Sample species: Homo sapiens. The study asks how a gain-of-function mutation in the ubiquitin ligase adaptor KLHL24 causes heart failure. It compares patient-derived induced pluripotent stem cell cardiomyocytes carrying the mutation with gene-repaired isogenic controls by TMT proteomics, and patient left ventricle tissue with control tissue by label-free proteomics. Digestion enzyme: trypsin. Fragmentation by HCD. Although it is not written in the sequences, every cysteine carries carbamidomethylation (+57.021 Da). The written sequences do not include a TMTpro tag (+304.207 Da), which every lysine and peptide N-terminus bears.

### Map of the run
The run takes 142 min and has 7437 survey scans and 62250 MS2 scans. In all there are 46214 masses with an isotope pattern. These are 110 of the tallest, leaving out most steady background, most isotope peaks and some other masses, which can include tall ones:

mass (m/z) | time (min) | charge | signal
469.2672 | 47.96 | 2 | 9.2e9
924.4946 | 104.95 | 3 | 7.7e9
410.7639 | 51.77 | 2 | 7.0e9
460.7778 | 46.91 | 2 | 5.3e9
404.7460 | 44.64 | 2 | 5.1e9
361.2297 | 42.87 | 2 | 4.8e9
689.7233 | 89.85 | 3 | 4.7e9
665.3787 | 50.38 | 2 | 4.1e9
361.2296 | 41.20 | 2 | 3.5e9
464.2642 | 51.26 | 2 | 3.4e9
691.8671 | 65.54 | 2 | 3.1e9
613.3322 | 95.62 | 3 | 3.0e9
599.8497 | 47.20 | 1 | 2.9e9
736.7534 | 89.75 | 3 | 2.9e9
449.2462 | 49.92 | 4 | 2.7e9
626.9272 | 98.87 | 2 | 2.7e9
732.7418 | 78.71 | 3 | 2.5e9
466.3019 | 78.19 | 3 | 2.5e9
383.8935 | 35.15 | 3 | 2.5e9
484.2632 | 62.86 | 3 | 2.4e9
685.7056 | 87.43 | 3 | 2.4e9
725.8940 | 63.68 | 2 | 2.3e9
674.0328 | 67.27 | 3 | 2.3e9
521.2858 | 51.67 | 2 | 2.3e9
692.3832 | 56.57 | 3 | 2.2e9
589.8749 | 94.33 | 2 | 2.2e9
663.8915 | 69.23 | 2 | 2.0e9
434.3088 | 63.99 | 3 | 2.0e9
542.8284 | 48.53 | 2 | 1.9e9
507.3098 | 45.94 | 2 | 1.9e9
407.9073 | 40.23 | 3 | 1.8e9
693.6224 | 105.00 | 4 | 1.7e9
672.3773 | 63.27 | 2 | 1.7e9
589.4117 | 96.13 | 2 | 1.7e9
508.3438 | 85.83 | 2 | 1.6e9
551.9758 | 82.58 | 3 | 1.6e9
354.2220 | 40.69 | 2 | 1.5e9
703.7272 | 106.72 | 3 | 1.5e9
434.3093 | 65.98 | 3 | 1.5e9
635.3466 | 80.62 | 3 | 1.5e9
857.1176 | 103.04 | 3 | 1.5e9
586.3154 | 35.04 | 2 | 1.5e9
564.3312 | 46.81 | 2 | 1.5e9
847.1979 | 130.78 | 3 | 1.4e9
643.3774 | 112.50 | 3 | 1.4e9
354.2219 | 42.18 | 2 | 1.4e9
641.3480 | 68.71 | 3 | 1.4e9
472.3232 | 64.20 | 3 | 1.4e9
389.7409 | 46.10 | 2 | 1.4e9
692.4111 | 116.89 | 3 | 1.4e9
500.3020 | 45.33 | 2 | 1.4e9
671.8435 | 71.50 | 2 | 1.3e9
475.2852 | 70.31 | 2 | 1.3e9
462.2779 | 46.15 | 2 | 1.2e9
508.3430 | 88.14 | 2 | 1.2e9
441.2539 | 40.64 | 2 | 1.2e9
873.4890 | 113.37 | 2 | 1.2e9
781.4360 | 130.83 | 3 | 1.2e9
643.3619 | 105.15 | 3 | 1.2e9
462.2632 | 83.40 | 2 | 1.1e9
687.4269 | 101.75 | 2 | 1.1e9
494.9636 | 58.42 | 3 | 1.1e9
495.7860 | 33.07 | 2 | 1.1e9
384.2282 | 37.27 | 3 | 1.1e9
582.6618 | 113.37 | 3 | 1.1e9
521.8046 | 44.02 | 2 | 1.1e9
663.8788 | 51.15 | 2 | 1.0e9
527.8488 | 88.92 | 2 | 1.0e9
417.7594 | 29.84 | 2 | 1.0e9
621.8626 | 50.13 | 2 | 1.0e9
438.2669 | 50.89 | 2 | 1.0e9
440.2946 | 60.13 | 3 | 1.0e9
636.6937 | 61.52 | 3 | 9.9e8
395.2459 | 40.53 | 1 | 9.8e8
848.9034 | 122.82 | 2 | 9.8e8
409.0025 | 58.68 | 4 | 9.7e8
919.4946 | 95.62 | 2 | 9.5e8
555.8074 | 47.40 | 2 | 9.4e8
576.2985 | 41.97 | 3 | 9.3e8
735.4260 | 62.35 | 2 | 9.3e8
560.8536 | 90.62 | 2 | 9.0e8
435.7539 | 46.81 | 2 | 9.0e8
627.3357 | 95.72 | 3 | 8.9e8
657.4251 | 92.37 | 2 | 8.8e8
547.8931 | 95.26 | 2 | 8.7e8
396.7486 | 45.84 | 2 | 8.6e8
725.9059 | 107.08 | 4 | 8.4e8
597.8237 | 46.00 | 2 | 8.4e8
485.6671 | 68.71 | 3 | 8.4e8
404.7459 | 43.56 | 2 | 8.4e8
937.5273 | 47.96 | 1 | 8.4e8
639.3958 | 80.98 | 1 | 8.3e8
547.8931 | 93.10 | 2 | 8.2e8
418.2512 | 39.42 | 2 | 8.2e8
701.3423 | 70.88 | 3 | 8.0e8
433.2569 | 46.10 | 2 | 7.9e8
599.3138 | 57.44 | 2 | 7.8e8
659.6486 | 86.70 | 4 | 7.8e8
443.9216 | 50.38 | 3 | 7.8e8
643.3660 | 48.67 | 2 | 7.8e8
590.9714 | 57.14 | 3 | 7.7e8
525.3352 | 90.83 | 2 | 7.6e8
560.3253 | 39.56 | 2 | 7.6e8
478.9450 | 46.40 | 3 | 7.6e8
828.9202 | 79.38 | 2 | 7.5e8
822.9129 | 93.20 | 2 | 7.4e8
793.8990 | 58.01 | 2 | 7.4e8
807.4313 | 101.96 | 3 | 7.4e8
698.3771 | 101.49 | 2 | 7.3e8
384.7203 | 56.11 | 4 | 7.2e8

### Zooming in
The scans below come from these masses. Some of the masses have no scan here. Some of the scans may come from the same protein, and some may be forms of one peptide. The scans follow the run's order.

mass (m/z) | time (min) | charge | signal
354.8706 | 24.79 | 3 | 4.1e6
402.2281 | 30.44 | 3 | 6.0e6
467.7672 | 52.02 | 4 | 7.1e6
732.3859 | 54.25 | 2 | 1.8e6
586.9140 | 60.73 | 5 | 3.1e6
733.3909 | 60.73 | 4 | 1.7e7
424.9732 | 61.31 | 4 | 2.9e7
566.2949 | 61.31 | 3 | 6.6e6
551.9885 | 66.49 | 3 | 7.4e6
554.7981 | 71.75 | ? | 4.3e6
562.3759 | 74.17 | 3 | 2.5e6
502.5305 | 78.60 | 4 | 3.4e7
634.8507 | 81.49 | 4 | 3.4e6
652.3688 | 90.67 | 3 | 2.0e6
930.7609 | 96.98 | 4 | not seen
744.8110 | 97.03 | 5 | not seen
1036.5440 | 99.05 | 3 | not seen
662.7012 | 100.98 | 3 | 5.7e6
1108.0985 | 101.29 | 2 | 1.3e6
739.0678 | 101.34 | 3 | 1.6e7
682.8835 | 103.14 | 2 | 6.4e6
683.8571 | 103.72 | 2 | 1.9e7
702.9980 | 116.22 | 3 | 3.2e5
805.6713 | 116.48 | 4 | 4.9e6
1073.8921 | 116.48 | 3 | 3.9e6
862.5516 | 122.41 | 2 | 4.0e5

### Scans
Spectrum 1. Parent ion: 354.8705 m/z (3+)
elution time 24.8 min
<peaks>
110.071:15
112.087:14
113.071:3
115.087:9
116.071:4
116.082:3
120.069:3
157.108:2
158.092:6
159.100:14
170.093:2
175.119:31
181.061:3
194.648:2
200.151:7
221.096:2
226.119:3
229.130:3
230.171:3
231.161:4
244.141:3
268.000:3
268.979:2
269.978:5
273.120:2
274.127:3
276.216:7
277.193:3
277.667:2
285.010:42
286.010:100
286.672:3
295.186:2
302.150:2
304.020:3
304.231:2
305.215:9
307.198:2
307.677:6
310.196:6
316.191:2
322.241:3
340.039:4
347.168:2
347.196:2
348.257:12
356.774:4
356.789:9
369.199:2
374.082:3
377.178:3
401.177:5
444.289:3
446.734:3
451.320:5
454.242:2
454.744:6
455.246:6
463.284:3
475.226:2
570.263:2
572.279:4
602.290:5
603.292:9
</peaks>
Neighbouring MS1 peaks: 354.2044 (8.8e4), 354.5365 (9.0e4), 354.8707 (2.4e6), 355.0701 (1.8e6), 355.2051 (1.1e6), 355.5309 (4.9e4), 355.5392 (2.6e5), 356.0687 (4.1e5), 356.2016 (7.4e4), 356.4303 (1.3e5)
Ion assignments:
* 112.087 = imm(R-NH3)
* 157.108 = y1-H2O+
* 158.092 = y1-NH3+
* 175.119 = y1+
* 231.161 = b1++
* 273.120 = y2-NH3+
* 305.215 = whole tag
* 310.196 = b3++
* 347.168 = y3+
* 602.290 = y6+
Candidate peptides:
1) RGTPGDR	long shot, 30%

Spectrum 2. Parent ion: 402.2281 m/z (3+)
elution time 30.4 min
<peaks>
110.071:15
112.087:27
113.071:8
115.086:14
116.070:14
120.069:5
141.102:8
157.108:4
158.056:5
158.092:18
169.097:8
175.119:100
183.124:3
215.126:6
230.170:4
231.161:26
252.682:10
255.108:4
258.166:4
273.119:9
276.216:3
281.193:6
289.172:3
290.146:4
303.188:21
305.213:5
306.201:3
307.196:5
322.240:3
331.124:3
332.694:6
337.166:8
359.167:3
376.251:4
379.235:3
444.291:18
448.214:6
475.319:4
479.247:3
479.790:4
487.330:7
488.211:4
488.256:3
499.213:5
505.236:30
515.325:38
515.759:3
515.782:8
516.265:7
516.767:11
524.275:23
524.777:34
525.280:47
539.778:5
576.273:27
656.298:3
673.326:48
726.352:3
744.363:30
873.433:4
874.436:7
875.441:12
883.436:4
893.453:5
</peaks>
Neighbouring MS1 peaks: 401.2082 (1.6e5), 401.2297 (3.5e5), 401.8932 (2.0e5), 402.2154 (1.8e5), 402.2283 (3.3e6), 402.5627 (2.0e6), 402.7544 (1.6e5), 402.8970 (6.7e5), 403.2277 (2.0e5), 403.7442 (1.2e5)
Ion assignments:
* 112.087 = imm(R-NH3)
* 141.102 = internal AP-CO
* 157.108 = y1-H2O+
* 158.092 = y1-NH3+
* 169.097 = internal AP
* 175.119 = y1+
* 231.161 = b1++
* 258.166 = b2-NH3++
* 273.119 = y2-NH3+
* 290.146 = y2+
* 305.213 = whole tag
* 306.201 = b3-H2O++
* 331.124 = internal GGTD
* 337.166 = y7++
* 379.235 = b5++
* 448.214 = y4+
* 488.211 = y5-NH3+
* 499.213 = internal PAGGTD
* 505.236 = y5+
* 515.325 = b2-NH3+
* 515.782 = b8++
* 576.273 = y6+
* 656.298 = y7-NH3+
* 673.326 = y7+
* 726.352 = y8-H2O+
* 744.363 = y8+
Candidate peptides:
1) RAPAGGTDR	near certain, 99%

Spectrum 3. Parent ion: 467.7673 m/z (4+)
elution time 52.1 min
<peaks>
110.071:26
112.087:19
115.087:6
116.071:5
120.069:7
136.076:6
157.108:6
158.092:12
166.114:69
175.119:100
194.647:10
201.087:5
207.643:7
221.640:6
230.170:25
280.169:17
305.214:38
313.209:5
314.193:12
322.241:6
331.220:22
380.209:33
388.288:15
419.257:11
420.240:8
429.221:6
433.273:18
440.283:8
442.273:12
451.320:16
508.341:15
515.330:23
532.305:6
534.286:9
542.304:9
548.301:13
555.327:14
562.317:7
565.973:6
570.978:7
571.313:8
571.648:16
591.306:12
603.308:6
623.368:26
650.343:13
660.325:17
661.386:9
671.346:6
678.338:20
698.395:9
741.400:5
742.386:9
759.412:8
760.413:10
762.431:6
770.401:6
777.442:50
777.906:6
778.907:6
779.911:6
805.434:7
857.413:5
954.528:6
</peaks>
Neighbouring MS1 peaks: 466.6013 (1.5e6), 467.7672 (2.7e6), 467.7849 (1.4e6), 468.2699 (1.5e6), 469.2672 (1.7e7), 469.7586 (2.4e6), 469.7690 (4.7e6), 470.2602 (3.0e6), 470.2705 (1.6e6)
Ion assignments:
* 112.087 = imm(R-NH3)
* 157.108 = y1-H2O+
* 158.092 = y1-NH3+
* 166.114 = y2++
* 175.119 = y1+
* 280.169 = y4++
* 305.214 = whole tag
* 313.209 = y2-H2O+
* 314.193 = y2-NH3+
* 331.220 = y2+
* 380.209 = y6++
* 429.221 = y3-NH3+
* 433.273 = b1+
* 542.304 = y4-NH3+
* 555.327 = b4++
* 562.317 = b2+
* 671.346 = y5-NH3+
* 741.400 = y6-H2O+
* 742.386 = y6-NH3+
* 759.412 = y6+
* 760.413 = b8-H2O++
* 857.413 = y7-NH3+
Candidate peptides:
1) QEKDAELDRR	near certain, 99%

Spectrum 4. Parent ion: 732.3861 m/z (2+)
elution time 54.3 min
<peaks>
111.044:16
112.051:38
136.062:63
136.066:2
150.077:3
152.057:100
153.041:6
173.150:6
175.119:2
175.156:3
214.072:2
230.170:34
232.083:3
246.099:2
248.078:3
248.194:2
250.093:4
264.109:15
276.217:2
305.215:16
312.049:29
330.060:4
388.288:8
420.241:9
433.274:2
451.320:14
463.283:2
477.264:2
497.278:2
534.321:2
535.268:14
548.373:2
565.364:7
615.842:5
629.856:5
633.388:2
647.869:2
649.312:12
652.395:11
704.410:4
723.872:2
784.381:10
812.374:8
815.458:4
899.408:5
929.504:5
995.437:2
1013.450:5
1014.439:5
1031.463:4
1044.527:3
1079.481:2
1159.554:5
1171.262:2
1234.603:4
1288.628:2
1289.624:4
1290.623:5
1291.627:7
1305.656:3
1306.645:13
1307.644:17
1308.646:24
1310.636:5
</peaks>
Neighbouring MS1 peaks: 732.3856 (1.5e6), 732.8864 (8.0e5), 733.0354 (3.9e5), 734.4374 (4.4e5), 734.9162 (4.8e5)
Ion assignments:
* 305.215 = whole tag
* 420.241 = b1+
* 451.320 = y1+
* 535.268 = b2+
* 565.364 = y2+
* 649.312 = b3+
* 652.395 = y3+
* 723.872 = prec-NH3++
* 784.381 = a4+
* 812.374 = b4+
* 815.458 = y4+
* 899.408 = b5+
* 929.504 = y5+
* 995.437 = b6-H2O+
* 1013.450 = b6+
* 1044.527 = y6+
Candidate peptides:
1) DDNYSNK	near certain, 99%

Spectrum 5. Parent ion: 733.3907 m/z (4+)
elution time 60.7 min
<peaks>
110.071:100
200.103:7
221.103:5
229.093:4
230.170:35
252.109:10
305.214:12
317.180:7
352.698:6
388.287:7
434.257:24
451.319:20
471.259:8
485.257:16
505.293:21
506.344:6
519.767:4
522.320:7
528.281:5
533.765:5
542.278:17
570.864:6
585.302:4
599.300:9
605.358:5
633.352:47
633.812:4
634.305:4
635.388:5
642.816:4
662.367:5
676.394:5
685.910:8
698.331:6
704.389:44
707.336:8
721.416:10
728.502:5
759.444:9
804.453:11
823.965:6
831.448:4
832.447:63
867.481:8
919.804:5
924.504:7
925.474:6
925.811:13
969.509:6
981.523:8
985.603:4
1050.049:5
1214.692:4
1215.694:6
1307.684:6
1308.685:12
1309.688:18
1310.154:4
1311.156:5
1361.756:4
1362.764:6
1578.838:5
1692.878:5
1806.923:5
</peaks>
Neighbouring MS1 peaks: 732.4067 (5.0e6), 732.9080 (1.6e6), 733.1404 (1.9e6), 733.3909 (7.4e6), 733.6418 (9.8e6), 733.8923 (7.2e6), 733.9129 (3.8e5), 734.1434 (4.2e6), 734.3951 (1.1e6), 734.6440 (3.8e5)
Ion assignments:
* 110.071 = imm(H)
* 200.103 = internal AQ
* 229.093 = internal NN
* 252.109 = internal HN
* 305.214 = whole tag
* 434.257 = b1+
* 451.319 = y1+
* 485.257 = b6++
* 505.293 = b2+
* 506.344 = y3++
* 533.765 = b7-NH3++
* 542.278 = b7++
* 570.864 = y4++
* 599.300 = b8++
* 605.358 = a3+
* 633.352 = b3+
* 633.812 = b9-H2O++
* 634.305 = b9-NH3++
* 635.388 = y5++
* 642.816 = b9++
* 676.394 = a4+
* 685.910 = y6++
* 698.331 = b10-H2O++
* 704.389 = b4+
* 707.336 = b10++
* 759.444 = y7++
* 804.453 = a5+
* 823.965 = y8++
* 832.447 = b5+
* 867.481 = y9++
* 924.504 = y10++
* 969.509 = b6+
* 981.523 = y11++
* 1050.049 = y12++
Candidate peptides:
1) EAQAQHNNSEFTEEQKK	near certain, 99%

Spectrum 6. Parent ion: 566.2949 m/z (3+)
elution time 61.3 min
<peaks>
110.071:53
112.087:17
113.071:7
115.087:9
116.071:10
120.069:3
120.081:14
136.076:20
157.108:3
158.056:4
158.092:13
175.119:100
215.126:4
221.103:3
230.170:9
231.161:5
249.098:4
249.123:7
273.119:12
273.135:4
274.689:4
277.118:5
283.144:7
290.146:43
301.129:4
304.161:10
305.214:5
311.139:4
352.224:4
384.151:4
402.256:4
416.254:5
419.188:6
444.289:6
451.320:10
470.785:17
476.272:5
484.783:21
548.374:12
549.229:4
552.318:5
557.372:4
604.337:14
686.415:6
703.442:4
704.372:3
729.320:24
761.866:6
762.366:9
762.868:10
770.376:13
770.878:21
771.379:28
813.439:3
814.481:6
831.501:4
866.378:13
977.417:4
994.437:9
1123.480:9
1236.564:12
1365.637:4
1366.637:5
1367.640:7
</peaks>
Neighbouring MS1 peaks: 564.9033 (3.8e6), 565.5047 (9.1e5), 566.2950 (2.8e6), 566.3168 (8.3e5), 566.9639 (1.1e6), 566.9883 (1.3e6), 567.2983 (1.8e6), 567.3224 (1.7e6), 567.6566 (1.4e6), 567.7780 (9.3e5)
Ion assignments:
* 110.071 = imm(H)
* 112.087 = imm(R-NH3)
* 120.081 = imm(F)
* 136.076 = imm(Y)
* 157.108 = y1-H2O+
* 158.092 = y1-NH3+
* 175.119 = y1+
* 231.161 = b1++
* 249.123 = internal FE-CO
* 273.119 = y2-NH3+
* 273.135 = internal HY-CO
* 277.118 = internal FE
* 283.144 = internal YF-CO
* 290.146 = y2+
* 301.129 = internal HY
* 305.214 = whole tag
* 311.139 = internal YF
* 352.224 = b3++
* 416.254 = b4++
* 419.188 = y3+
* 476.272 = b5-NH3++
* 484.783 = b5++
* 549.229 = y4-NH3+
* 557.372 = b2-NH3+
* 686.415 = b3-NH3+
* 703.442 = b3+
* 704.372 = b8++
* 729.320 = y5+
* 814.481 = b4-NH3+
* 831.501 = b4+
* 866.378 = y6+
* 977.417 = y7-NH3+
* 994.437 = y7+
* 1123.480 = y8+
* 1236.564 = y9+
Candidate peptides:
1) RIEQHYFEDR	near certain, 99%

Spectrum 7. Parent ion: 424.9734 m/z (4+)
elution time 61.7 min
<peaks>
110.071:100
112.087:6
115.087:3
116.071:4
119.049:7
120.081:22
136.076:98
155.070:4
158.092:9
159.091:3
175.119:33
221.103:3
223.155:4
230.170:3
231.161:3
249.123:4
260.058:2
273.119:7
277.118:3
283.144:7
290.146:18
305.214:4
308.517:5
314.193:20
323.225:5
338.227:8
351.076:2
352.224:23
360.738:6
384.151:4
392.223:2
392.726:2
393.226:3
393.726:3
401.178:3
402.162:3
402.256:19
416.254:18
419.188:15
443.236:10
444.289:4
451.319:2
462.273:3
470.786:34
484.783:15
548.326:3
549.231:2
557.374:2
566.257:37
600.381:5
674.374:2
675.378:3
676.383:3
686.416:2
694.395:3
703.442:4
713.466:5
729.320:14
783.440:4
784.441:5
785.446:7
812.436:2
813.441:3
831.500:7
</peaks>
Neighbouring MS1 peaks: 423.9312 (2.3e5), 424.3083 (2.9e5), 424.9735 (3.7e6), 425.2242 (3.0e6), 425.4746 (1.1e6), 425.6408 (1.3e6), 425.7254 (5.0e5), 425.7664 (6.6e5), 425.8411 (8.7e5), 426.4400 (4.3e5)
The same neutral mass as scan 6, at another charge and at about the same time. Recurring here: scan 6's b3++, b4+, b4++, b5++, y1+, y2+, y3+ and y5+.
Ion assignments:
* 110.071 = imm(H)
* 112.087 = imm(R-NH3)
* 120.081 = imm(F)
* 136.076 = imm(Y)
* 158.092 = y1-NH3+
* 175.119 = y1+
* 231.161 = b1++
* 249.123 = internal FE-CO
* 273.119 = y2-NH3+
* 277.118 = internal FE
* 290.146 = y2+
* 305.214 = whole tag
* 352.224 = b3++
* 401.178 = y3-H2O+
* 402.162 = y3-NH3+
* 416.254 = b4++
* 419.188 = y3+
* 484.783 = b5++
* 549.231 = y4-NH3+
* 557.374 = b2-NH3+
* 566.257 = y4+
* 686.416 = b3-NH3+
* 703.442 = b3+
* 729.320 = y5+
* 831.500 = b4+
Candidate peptides:
1) RIEQHYFEDR	near certain, 99%

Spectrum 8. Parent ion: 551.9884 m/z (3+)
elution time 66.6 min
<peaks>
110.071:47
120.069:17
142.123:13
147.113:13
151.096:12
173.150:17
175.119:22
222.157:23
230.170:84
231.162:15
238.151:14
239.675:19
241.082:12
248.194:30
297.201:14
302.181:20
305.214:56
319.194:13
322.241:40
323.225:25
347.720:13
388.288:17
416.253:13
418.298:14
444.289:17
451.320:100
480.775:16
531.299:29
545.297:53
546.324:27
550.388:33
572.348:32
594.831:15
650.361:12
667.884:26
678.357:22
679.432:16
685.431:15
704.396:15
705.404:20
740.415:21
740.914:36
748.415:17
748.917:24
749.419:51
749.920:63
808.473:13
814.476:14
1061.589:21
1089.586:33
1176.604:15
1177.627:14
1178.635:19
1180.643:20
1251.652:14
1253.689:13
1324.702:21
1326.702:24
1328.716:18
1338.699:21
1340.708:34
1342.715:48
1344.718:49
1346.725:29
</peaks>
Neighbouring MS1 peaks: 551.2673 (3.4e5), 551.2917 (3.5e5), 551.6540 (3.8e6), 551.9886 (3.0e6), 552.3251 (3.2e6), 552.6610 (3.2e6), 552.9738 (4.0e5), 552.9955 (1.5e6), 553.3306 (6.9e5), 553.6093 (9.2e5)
Ion assignments:
* 231.162 = b1++
* 305.214 = whole tag
* 416.253 = b4++
* 451.320 = y1+
* 480.775 = b5++
* 545.297 = b6++
* 572.348 = b2-NH3+
* 685.431 = b3-NH3+
* 814.476 = b4-NH3+
* 1061.589 = a6+
* 1089.586 = b6+
* 1176.604 = y7-NH3+
Candidate peptides:
1) RQLEEENK	very likely, 90%

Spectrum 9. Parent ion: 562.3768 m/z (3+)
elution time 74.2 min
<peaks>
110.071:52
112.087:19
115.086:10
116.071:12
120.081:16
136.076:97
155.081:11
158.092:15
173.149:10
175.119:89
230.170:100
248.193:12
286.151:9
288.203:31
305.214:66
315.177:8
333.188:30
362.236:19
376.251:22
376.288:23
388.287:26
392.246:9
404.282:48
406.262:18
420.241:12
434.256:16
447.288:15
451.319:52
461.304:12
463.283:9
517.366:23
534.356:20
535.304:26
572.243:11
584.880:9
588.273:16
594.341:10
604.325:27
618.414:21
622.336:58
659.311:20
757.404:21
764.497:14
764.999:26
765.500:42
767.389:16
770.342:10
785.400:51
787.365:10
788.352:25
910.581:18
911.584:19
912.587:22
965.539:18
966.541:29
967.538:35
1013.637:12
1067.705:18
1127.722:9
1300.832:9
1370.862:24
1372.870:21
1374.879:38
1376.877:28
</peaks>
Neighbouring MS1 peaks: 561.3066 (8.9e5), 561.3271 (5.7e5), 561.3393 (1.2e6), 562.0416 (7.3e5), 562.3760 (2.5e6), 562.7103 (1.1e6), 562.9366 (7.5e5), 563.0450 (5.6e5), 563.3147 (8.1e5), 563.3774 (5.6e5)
Ion assignments:
* 305.214 = whole tag
* 376.288 = a1+
* 404.282 = b1+
* 451.319 = y1+
* 517.366 = b2+
* 534.356 = y4++
* 584.880 = y5++
* 618.414 = b3+
* 1067.705 = y4+
Candidate peptides:
1) VITPSKK	very likely, 90%

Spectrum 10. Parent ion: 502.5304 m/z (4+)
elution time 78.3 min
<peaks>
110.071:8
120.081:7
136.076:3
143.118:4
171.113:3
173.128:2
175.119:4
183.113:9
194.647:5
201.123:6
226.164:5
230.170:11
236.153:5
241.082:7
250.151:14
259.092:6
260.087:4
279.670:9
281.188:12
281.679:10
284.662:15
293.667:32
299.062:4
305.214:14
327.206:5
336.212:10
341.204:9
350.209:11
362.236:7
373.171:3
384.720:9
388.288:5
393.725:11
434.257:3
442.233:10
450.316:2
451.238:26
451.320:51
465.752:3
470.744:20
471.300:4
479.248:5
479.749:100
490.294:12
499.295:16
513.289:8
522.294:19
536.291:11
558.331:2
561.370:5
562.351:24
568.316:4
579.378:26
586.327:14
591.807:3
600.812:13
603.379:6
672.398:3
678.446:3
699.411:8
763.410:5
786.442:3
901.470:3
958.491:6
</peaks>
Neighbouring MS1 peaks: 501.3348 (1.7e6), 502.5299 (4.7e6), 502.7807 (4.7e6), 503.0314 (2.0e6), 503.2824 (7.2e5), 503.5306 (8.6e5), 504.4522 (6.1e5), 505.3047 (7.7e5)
Ion assignments:
* 110.071 = imm(H)
* 143.118 = internal GL-CO
* 171.113 = internal GL
* 173.128 = internal SL-CO
* 183.113 = internal SL-H2O
* 201.123 = internal SL
* 226.164 = y1++
* 241.082 = internal EE-H2O
* 250.151 = b2++
* 259.092 = internal EE
* 260.087 = internal SDG
* 281.679 = y2-NH3++
* 284.662 = b3-H2O++
* 293.667 = b3++
* 305.214 = whole tag
* 341.204 = b4-H2O++
* 350.209 = b4++
* 362.236 = b1+
* 373.171 = internal LSDG
* 384.720 = b5-H2O++
* 393.725 = b5++
* 442.233 = b6-H2O++
* 451.238 = b6++
* 451.320 = y1+
* 470.744 = b7-H2O++
* 471.300 = a2+
* 479.749 = b7++
* 499.295 = b2+
* 536.291 = b8++
* 558.331 = a3+
* 561.370 = y2-H2O+
* 562.351 = y2-NH3+
* 568.316 = b3-H2O+
* 579.378 = y2+
* 586.327 = b3+
* 591.807 = b9-H2O++
* 600.812 = b9++
* 678.446 = y3+
* 699.411 = b4+
* 786.442 = b5+
* 901.470 = b6+
* 958.491 = b7+
Candidate peptides:
1) GHSLSDGLEEVQK	near certain, 99%

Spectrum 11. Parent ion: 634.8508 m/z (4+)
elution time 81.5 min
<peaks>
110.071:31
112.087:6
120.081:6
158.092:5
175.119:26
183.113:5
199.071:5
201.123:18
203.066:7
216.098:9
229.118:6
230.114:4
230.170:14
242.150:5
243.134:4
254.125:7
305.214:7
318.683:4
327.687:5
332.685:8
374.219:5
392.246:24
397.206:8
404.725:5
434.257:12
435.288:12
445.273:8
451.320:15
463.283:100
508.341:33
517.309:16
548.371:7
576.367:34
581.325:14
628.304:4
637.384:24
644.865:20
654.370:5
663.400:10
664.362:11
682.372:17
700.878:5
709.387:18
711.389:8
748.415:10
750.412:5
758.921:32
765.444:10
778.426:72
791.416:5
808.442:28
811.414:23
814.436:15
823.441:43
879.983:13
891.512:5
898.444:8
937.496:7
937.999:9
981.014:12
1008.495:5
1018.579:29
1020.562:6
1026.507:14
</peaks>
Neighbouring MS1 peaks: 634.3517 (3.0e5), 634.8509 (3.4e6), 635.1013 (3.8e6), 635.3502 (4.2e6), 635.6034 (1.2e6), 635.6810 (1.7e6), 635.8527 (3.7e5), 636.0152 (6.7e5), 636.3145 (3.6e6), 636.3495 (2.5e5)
Ion assignments:
* 110.071 = imm(H)
* 112.087 = imm(R-NH3)
* 158.092 = y1-NH3+
* 175.119 = y1+
* 183.113 = internal IS-H2O
* 201.123 = internal IS
* 203.066 = internal SD
* 229.118 = internal DI
* 230.114 = internal TQ
* 242.150 = internal QL
* 243.134 = internal IE
* 305.214 = whole tag
* 318.683 = y5-H2O++
* 327.687 = y5++
* 392.246 = b1+
* 404.725 = y7++
* 435.288 = a2+
* 445.273 = b2-H2O+
* 463.283 = b2+
* 517.309 = y4+
* 548.371 = a3+
* 576.367 = b3+
* 644.865 = y11++
* 654.370 = y5+
* 663.400 = b4+
* 700.878 = y12-NH3++
* 709.387 = y12++
* 711.389 = y6+
* 758.921 = y13++
* 778.426 = b5+
* 791.416 = y7-NH3+
* 808.442 = y7+
* 814.436 = y14-H2O++
* 823.441 = y14++
* 879.983 = y15++
* 891.512 = b6+
* 937.496 = y16++
* 937.999 = y16++ isotope
* 981.014 = y17++
* 1018.579 = y9+
* 1020.562 = b7+
Candidate peptides:
1) SAISDIEVENRPLPGHTQLR	near certain, 99%
Probable second peptide in the scan: EFTESQLQEGK/3 at m/z 635.35, with y1+ 451.320, y2+ 508.341, b2+ 581.325, y3+ 637.384, b3+ 682.372, y4+ 765.444, b4+ 811.414, b5+ 898.444, b6+ 1026.507

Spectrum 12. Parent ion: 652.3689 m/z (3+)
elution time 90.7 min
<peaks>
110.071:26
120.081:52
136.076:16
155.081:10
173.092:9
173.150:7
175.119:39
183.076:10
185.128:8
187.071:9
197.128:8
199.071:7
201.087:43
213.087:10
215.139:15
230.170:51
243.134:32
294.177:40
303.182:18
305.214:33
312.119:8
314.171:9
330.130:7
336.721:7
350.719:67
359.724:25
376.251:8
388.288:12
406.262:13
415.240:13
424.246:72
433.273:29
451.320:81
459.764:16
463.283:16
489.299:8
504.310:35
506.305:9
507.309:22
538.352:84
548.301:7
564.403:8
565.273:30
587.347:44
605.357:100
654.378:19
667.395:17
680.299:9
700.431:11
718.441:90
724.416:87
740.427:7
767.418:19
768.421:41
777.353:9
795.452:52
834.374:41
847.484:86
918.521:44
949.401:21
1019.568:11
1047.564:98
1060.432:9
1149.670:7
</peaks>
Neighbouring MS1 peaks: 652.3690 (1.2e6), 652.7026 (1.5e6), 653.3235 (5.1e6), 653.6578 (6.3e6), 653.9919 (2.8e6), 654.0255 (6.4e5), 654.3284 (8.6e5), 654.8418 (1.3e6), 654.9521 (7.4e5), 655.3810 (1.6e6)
Ion assignments:
* 155.081 = internal AT-H2O
* 173.092 = internal AT
* 183.076 = internal EA-H2O
* 185.128 = internal IA
* 187.071 = internal GE
* 197.128 = internal TL-H2O
* 201.087 = internal EA
* 215.139 = internal TL
* 243.134 = internal LE
* 305.214 = whole tag
* 312.119 = internal EAE-H2O
* 314.171 = internal LEA
* 330.130 = internal EAE
* 433.273 = b1+
* 451.320 = y1+
* 504.310 = b2+
* 538.352 = y2+
* 587.347 = b3-H2O+
* 605.357 = b3+
* 667.395 = y3+
* 700.431 = b4-H2O+
* 718.441 = b4+
* 724.416 = y4+
* 795.452 = y5+
* 847.484 = b5+
* 918.521 = b6+
* 1019.568 = y7-H2O+
* 1047.564 = b7+
Candidate peptides:
1) QATLEAEIAGESK	near certain, 99%

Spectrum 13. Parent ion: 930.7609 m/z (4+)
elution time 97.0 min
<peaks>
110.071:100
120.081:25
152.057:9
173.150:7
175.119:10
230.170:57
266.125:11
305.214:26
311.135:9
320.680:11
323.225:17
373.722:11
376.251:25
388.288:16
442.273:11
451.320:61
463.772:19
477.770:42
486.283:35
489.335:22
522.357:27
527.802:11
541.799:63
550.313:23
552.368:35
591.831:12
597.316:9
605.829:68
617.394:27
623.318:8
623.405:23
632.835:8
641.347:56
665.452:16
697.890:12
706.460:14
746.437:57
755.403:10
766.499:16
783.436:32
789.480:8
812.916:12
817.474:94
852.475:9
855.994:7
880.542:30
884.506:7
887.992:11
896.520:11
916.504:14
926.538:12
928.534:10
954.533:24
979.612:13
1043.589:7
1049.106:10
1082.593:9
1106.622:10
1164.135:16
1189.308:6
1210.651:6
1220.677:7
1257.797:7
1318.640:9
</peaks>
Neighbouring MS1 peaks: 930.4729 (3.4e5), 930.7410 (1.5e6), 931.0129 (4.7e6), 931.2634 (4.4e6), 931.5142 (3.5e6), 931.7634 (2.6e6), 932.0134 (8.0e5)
Ion assignments:
* 110.071 = imm(H)
* 266.125 = internal HQ
* 305.214 = whole tag
* 376.251 = b1+
* 451.320 = y1+
* 477.770 = b6++
* 489.335 = b2+
* 541.799 = b7++
* 597.316 = b8-NH3++
* 605.829 = b8++
* 617.394 = b3+
* 632.835 = b9-NH3++
* 641.347 = b9++
* 697.890 = b10++
* 746.437 = b4+
* 755.403 = b11++
* 789.480 = a5+
* 812.916 = b12++
* 817.474 = b5+
* 926.538 = a6+
* 954.533 = b6+
* 1082.593 = b7+
* 1210.651 = b8+
Candidate peptides:
1) ALQEAHQQALDDLQAEEDKVNSLNK	very likely, 90%

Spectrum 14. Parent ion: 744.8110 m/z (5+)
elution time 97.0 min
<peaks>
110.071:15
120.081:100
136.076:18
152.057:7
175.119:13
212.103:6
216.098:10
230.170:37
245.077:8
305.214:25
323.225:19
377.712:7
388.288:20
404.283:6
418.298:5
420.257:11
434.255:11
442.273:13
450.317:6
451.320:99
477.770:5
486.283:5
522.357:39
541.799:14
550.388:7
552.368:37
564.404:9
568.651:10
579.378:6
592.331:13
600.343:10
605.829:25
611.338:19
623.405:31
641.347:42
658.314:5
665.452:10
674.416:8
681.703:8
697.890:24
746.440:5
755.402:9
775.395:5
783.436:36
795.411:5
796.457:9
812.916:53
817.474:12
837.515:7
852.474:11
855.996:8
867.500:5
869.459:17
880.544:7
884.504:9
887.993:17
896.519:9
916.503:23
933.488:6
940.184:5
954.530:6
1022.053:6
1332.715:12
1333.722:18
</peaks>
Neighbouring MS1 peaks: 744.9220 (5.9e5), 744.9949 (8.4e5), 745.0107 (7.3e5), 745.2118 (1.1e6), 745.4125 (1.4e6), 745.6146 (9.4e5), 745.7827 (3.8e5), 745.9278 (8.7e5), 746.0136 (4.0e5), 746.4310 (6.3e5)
The same neutral mass as scan 13, at another charge and at about the same time. Recurring here: that scan's b6++, b7++, b8++, b9++, b10++, b11++, b12++ and y1+.
Ion assignments:
* 110.071 = imm(H)
* 305.214 = whole tag
* 451.320 = y1+
* 477.770 = b6++
* 541.799 = b7++
* 605.829 = b8++
* 641.347 = b9++
* 697.890 = b10++
* 746.440 = b4+
* 755.402 = b11++
* 812.916 = b12++
* 817.474 = b5+
* 869.459 = b13++
* 933.488 = b14++
* 954.530 = b6+
Candidate peptides:
1) ALQEAHQQALDDLQAEEDKVNSLNK	very likely, 90%

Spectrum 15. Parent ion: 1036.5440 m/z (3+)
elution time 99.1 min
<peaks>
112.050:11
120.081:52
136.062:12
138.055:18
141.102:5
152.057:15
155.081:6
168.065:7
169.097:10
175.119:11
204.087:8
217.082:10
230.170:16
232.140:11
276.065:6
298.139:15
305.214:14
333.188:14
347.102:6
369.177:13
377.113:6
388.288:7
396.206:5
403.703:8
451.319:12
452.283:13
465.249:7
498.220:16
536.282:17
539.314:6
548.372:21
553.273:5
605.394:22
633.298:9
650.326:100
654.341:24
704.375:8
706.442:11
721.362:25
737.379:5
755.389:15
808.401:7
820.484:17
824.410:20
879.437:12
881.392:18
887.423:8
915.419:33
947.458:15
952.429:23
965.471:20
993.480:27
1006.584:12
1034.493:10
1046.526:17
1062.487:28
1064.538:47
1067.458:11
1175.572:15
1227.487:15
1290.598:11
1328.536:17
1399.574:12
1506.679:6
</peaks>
Ion assignments:
* 298.139 = internal PAE
* 305.214 = whole tag
* 369.177 = internal PAEA
* 451.319 = y1+
* 465.249 = b1+
* 498.220 = internal PAEAE
* 536.282 = b2+
* 548.372 = y2+
* 605.394 = y3+
* 704.375 = b4+
* 706.442 = y4+
* 820.484 = y5+
* 947.458 = b7-H2O+
* 965.471 = b7+
* 1006.584 = y7+
* 1046.526 = b8-H2O+
* 1064.538 = b8+
Candidate peptides:
1) CAPASSSVPAEAELAGEGISVNTGPK	very likely, 90%

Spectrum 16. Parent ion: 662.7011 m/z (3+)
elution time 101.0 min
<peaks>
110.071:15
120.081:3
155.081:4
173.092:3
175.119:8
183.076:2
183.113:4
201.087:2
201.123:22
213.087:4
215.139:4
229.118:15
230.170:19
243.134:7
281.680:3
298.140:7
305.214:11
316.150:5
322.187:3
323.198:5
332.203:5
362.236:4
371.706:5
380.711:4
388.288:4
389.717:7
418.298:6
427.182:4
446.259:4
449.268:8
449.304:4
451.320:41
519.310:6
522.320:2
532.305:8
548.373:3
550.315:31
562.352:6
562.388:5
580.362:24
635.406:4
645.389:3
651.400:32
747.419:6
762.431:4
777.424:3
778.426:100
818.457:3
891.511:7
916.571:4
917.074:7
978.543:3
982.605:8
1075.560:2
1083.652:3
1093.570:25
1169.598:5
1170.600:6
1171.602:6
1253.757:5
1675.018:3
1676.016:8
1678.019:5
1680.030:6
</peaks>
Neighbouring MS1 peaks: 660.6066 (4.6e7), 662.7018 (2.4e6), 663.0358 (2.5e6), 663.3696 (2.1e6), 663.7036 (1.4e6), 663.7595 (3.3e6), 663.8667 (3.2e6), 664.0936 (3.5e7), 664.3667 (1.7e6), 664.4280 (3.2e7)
Ion assignments:
* 173.092 = internal EA-CO
* 183.076 = internal EA-H2O
* 183.113 = internal LS-H2O
* 201.087 = internal EA
* 201.123 = internal LS
* 215.139 = internal TL
* 229.118 = internal LD
* 243.134 = internal LE
* 281.680 = y2-H2O++
* 298.140 = internal DLS-H2O
* 305.214 = whole tag
* 316.150 = internal DLS
* 362.236 = b1+
* 449.268 = b2+
* 451.320 = y1+
* 522.320 = a3+
* 532.305 = b3-H2O+
* 550.315 = b3+
* 562.352 = y2-H2O+
* 580.362 = y2+
* 645.389 = b4-H2O+
* 651.400 = y3+
* 762.431 = y4-H2O+
* 778.426 = b5+
* 891.511 = b6+
* 978.543 = b7+
* 1075.560 = b8-H2O+
* 1093.570 = b8+
Candidate peptides:
1) GSTLDLSDLEAEK	near certain, 99%

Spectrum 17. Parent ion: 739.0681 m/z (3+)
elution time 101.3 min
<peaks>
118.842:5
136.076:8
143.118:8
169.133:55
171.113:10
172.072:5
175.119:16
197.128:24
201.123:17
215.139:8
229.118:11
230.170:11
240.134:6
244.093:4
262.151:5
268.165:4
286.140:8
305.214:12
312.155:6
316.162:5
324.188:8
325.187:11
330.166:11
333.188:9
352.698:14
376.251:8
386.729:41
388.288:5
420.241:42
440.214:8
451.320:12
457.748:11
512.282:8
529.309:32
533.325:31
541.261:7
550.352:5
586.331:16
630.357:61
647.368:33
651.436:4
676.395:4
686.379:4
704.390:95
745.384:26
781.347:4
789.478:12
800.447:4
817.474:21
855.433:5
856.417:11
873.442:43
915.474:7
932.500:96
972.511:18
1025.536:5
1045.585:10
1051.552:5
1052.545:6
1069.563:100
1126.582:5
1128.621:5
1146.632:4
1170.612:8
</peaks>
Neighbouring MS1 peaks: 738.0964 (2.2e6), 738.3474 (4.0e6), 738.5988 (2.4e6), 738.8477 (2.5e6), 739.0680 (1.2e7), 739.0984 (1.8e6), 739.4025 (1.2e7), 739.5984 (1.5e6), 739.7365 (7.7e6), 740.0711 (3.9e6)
Ion assignments:
* 143.118 = internal GI-CO
* 169.133 = internal PV-CO
* 171.113 = internal GI
* 172.072 = internal NG
* 175.119 = y1+
* 197.128 = internal PV
* 201.123 = internal ID-CO
* 215.139 = internal LT
* 229.118 = internal ID
* 244.093 = internal QD
* 262.151 = y2+
* 268.165 = internal PVA
* 286.140 = internal GID
* 305.214 = whole tag
* 312.155 = internal DLT-H2O
* 316.162 = y3-NH3+
* 325.187 = internal PVQ
* 330.166 = internal DLT
* 333.188 = y3+
* 420.241 = b1+
* 440.214 = internal PVQD
* 512.282 = y5-NH3+
* 529.309 = y5+
* 533.325 = b2+
* 541.261 = internal PVQDT
* 630.357 = y6+
* 647.368 = b3+
* 676.395 = a4+
* 686.379 = b4-H2O+
* 704.390 = b4+
* 745.384 = y7+
* 789.478 = a5+
* 800.447 = b5-NH3+
* 817.474 = b5+
* 855.433 = y8-H2O+
* 856.417 = y8-NH3+
* 873.442 = y8+
* 915.474 = b6-NH3+
* 932.500 = b6+
* 972.511 = y9+
* 1045.585 = b7+
* 1051.552 = y10-H2O+
* 1052.545 = y10-NH3+
* 1069.563 = y10+
* 1128.621 = b8-H2O+
* 1146.632 = b8+
* 1170.612 = y11+
Candidate peptides:
1) DLNGIDLTPVQDTPVASR	near certain, 99%

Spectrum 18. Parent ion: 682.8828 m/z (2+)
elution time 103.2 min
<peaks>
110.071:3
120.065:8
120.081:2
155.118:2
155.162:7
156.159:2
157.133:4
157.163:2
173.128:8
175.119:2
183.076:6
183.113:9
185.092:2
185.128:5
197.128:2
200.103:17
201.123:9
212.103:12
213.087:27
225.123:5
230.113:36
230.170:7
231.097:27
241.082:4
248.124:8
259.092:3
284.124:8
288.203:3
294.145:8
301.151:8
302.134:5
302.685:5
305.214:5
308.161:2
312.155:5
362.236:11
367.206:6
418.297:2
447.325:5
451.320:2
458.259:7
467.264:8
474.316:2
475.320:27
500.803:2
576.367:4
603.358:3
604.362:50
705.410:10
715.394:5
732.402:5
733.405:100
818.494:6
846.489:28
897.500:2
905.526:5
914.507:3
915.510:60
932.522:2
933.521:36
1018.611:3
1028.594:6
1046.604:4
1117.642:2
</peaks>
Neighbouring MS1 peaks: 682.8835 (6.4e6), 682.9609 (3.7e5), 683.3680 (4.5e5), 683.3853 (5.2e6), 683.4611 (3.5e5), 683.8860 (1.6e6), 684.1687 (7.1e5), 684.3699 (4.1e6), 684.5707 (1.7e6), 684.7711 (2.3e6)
Ion assignments:
* 120.065 = y1+
* 157.133 = internal LA-CO
* 173.128 = internal LS-CO
* 183.113 = internal LS-H2O
* 185.128 = internal LA
* 200.103 = internal AQ
* 201.123 = internal LS
* 230.113 = y2-H2O+
* 231.097 = y2-NH3+
* 241.082 = internal EE-H2O
* 248.124 = y2+
* 259.092 = internal EE
* 301.151 = y3-H2O+
* 302.134 = y3-NH3+
* 305.214 = whole tag
* 362.236 = b1+
* 447.325 = a2+
* 475.320 = b2+
* 576.367 = a3+
* 604.362 = b3+
* 705.410 = a4+
* 715.394 = b4-H2O+
* 733.405 = b4+
* 818.494 = a5+
* 846.489 = b5+
* 905.526 = a6+
* 915.510 = b6-H2O+
* 933.521 = b6+
* 1018.611 = a7+
* 1028.594 = b7-H2O+
* 1046.604 = b7+
* 1117.642 = b8+
Candidate peptides:
1) GLEELSLAQT	near certain, 99%

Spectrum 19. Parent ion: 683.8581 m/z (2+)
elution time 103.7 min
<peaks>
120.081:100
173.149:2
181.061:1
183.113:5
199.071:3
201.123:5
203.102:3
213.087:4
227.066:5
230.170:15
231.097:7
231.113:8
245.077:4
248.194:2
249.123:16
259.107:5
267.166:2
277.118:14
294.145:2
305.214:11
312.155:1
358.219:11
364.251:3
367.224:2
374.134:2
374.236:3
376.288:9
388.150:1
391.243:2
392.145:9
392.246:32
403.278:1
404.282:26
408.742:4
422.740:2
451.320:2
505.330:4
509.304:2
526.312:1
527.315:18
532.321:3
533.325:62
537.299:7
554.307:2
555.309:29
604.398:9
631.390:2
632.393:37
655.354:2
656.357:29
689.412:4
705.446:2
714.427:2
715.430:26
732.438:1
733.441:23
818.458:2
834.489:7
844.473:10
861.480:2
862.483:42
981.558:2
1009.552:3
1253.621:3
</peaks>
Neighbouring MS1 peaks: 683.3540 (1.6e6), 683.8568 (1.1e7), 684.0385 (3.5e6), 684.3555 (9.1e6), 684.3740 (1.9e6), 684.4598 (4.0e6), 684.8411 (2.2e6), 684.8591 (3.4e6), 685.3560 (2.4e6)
Ion assignments: no ion series assigned
Candidate peptides: no reliable match

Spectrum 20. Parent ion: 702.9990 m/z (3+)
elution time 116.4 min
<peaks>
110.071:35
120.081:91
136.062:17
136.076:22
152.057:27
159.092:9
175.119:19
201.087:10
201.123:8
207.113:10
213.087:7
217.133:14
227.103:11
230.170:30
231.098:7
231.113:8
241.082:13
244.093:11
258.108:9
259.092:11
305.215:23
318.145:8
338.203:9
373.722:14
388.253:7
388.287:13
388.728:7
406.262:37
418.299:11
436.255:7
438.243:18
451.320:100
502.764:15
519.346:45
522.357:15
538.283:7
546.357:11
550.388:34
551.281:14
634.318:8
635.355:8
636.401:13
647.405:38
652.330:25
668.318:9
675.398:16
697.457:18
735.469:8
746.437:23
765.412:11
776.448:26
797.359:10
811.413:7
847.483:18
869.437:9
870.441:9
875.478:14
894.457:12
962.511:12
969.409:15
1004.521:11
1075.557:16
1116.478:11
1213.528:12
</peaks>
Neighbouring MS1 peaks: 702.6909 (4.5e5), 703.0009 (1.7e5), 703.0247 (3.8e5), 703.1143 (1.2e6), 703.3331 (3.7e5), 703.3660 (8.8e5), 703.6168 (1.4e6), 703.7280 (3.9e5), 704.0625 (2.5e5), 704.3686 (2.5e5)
Ion assignments:
* 120.081 = imm(F)
* 175.119 = y1+
* 305.215 = whole tag
* 436.255 = b1+
* 551.281 = b2+
* 634.318 = b3-H2O+
* 652.330 = b3+
* 668.318 = y6+
* 765.412 = b4+
* 797.359 = y7+
* 894.457 = b5+
* 969.409 = y9+
* 1116.478 = y10+
* 1213.528 = y11+
Candidate peptides:
1) MDTLEPFGDEFSGMAR	near certain, 99%
Probable second peptide in the scan: LQEAEEAVEAVNAK/3 at m/z 703.73, with y1+ 451.320, y2+ 522.357, b2+ 546.357, y3+ 636.401, b3+ 675.398, y4+ 735.469, b4+ 746.437, b5+ 875.478, b6+ 1004.521, b7+ 1075.557

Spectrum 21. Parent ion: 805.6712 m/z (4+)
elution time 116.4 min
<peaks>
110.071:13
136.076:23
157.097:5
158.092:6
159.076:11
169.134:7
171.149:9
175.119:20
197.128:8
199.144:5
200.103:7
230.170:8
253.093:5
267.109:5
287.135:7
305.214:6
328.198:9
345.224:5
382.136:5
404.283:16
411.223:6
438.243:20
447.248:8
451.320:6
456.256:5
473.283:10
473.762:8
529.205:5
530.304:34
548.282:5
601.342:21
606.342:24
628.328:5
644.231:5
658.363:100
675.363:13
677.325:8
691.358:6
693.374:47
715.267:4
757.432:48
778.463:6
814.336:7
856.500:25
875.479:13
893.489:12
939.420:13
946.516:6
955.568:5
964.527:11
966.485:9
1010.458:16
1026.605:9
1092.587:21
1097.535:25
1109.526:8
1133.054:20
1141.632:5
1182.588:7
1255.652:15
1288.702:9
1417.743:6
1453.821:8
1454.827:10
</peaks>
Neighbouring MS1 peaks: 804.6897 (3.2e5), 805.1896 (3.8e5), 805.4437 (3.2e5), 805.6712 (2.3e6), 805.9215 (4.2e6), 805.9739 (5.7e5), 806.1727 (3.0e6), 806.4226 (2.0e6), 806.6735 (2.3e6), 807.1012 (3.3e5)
Ion assignments:
* 110.071 = imm(H)
* 136.076 = imm(Y)
* 157.097 = internal VG
* 158.092 = y1-NH3+
* 159.076 = internal SA
* 169.134 = internal PV-CO
* 171.149 = internal VV-CO
* 175.119 = y1+
* 197.128 = internal PV
* 199.144 = internal VV
* 200.103 = internal AQ
* 253.093 = internal DH
* 267.109 = internal HE
* 287.135 = internal SAQ
* 305.214 = whole tag
* 328.198 = y3-NH3+
* 345.224 = y3+
* 382.136 = internal DHE
* 404.283 = b1+
* 411.223 = internal PVVD
* 456.256 = y5-NH3+
* 473.283 = y5+
* 529.205 = internal DHEF
* 530.304 = y6+
* 548.282 = internal PVVDH
* 601.342 = y7+
* 606.342 = b3+
* 658.363 = y8+
* 675.363 = b4-H2O+
* 677.325 = internal PVVDHE
* 693.374 = b4+
* 757.432 = y9+
* 856.500 = y10+
* 875.479 = b6-H2O+
* 893.489 = b6+
* 946.516 = b7-H2O+
* 955.568 = y11+
* 964.527 = b7+
* 966.485 = b15++
* 1026.605 = y12+
* 1092.587 = b8+
* 1097.535 = b17++
* 1133.054 = b18++
* 1141.632 = y13+
* 1182.588 = b19++
* 1255.652 = b9+
* 1288.702 = y14+
* 1417.743 = y15+
Candidate peptides:
1) VSDSISAQYPVVDHEFDAVVVGAGGAGLR	near certain, 99%

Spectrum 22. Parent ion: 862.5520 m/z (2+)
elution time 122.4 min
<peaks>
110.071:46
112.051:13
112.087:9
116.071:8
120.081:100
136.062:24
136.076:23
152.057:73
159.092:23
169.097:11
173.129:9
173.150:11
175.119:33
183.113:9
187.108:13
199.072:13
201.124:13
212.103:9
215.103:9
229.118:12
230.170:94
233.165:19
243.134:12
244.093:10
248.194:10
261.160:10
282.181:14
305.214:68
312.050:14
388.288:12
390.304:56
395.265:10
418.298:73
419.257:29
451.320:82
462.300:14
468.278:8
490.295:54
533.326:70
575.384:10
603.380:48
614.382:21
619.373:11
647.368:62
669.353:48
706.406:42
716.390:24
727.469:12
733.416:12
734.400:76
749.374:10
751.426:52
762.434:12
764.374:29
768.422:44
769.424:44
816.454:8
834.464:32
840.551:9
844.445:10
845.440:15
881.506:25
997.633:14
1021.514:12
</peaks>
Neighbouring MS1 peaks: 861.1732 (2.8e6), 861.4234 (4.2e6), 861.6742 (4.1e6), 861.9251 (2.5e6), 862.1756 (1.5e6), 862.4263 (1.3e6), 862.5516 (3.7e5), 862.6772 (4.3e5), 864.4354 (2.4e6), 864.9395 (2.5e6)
Ion assignments:
* 136.076 = imm(Y)
* 305.214 = whole tag
* 419.257 = b1+
* 451.320 = y1+
* 462.300 = a2+
* 490.295 = b2+
* 575.384 = a3+
* 603.380 = b3+
* 614.382 = y2+
* 727.469 = y3+
* 840.551 = y4+
* 997.633 = b7+
Candidate peptides:
1) NALPALLIYK	near certain, 99%

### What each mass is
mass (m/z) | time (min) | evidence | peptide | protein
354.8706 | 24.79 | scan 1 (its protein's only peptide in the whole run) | RGTPGDR (only a guess) | COL6A6, if the peptide is right (rests on one peptide)
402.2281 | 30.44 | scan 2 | RAPAGGTDR | RUFY3
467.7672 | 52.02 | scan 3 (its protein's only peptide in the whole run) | QEKDAELDRR | CCDC9B (rests on one peptide)
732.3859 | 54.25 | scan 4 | DDNYSNK | PRORP
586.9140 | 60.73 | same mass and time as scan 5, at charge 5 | EAQAQHNNSEFTEEQKK | AIDA
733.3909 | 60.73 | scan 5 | EAQAQHNNSEFTEEQKK | AIDA
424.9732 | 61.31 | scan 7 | RIEQHYFEDR | MTX2
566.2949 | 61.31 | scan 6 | RIEQHYFEDR | MTX2
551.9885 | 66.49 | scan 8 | RQLEEENK | MYH3
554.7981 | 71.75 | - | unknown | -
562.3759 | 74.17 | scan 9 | VITPSKK | PRORP
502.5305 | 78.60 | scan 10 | GHSLSDGLEEVQK | MTX2
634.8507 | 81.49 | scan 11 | SAISDIEVENRPLPGHTQLR | VARS2
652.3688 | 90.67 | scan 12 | QATLEAEIAGESK | VARS2
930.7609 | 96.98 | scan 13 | ALQEAHQQALDDLQAEEDKVNSLNK | MYH3
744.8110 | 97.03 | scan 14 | ALQEAHQQALDDLQAEEDKVNSLNK | MYH3
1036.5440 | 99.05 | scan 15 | CAPASSSVPAEAELAGEGISVNTGPK | PDCL
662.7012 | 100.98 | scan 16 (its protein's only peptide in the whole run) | GSTLDLSDLEAEK | SCD (rests on one peptide)
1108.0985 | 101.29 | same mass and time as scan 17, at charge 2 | DLNGIDLTPVQDTPVASR | AIDA
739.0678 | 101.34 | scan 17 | DLNGIDLTPVQDTPVASR | AIDA
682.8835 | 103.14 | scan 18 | GLEELSLAQT | CLCN7
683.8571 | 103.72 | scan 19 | unknown | -
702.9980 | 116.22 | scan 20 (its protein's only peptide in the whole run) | MDTLEPFGDEFSGMAR | SEMA6A (rests on one peptide)
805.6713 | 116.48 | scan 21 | VSDSISAQYPVVDHEFDAVVVGAGGAGLR | SDHA
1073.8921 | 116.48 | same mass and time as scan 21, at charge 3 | VSDSISAQYPVVDHEFDAVVVGAGGAGLR | SDHA
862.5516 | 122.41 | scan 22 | NALPALLIYK | PDCL

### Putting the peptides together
- Scans 4 and 9: 2 peptides of Mitochondrial ribonuclease P catalytic subunit (PRORP, O15091). These scans cover residues 239-245 and 294-300 of its 583 residues.
- Scans 5 and 17: 2 peptides of Axin interactor, dorsalization-associated protein (AIDA, Q96BJ3). These scans cover residues 45-61 and 195-212 of its 306 residues.
- Scans 6, 7 and 10: 2 peptides of Metaxin-2 (MTX2, O75431). These scans cover residues 96-108 and 248-257 of its 263 residues.
- Scans 8, 13 and 14: 2 peptides of Myosin-3 (MYH3, P11055). These scans cover residues 999-1023 and 1318-1325 of its 1940 residues.
- Scans 11 and 12: 2 peptides of Valine--tRNA ligase, mitochondrial (VARS2, Q5ST30). These scans cover residues 55-67 and 285-304 of its 1063 residues.
- Scans 15 and 22: 2 peptides of Phosducin-like protein (PDCL, Q13371). These scans cover residues 35-60 and 231-240 of its 301 residues.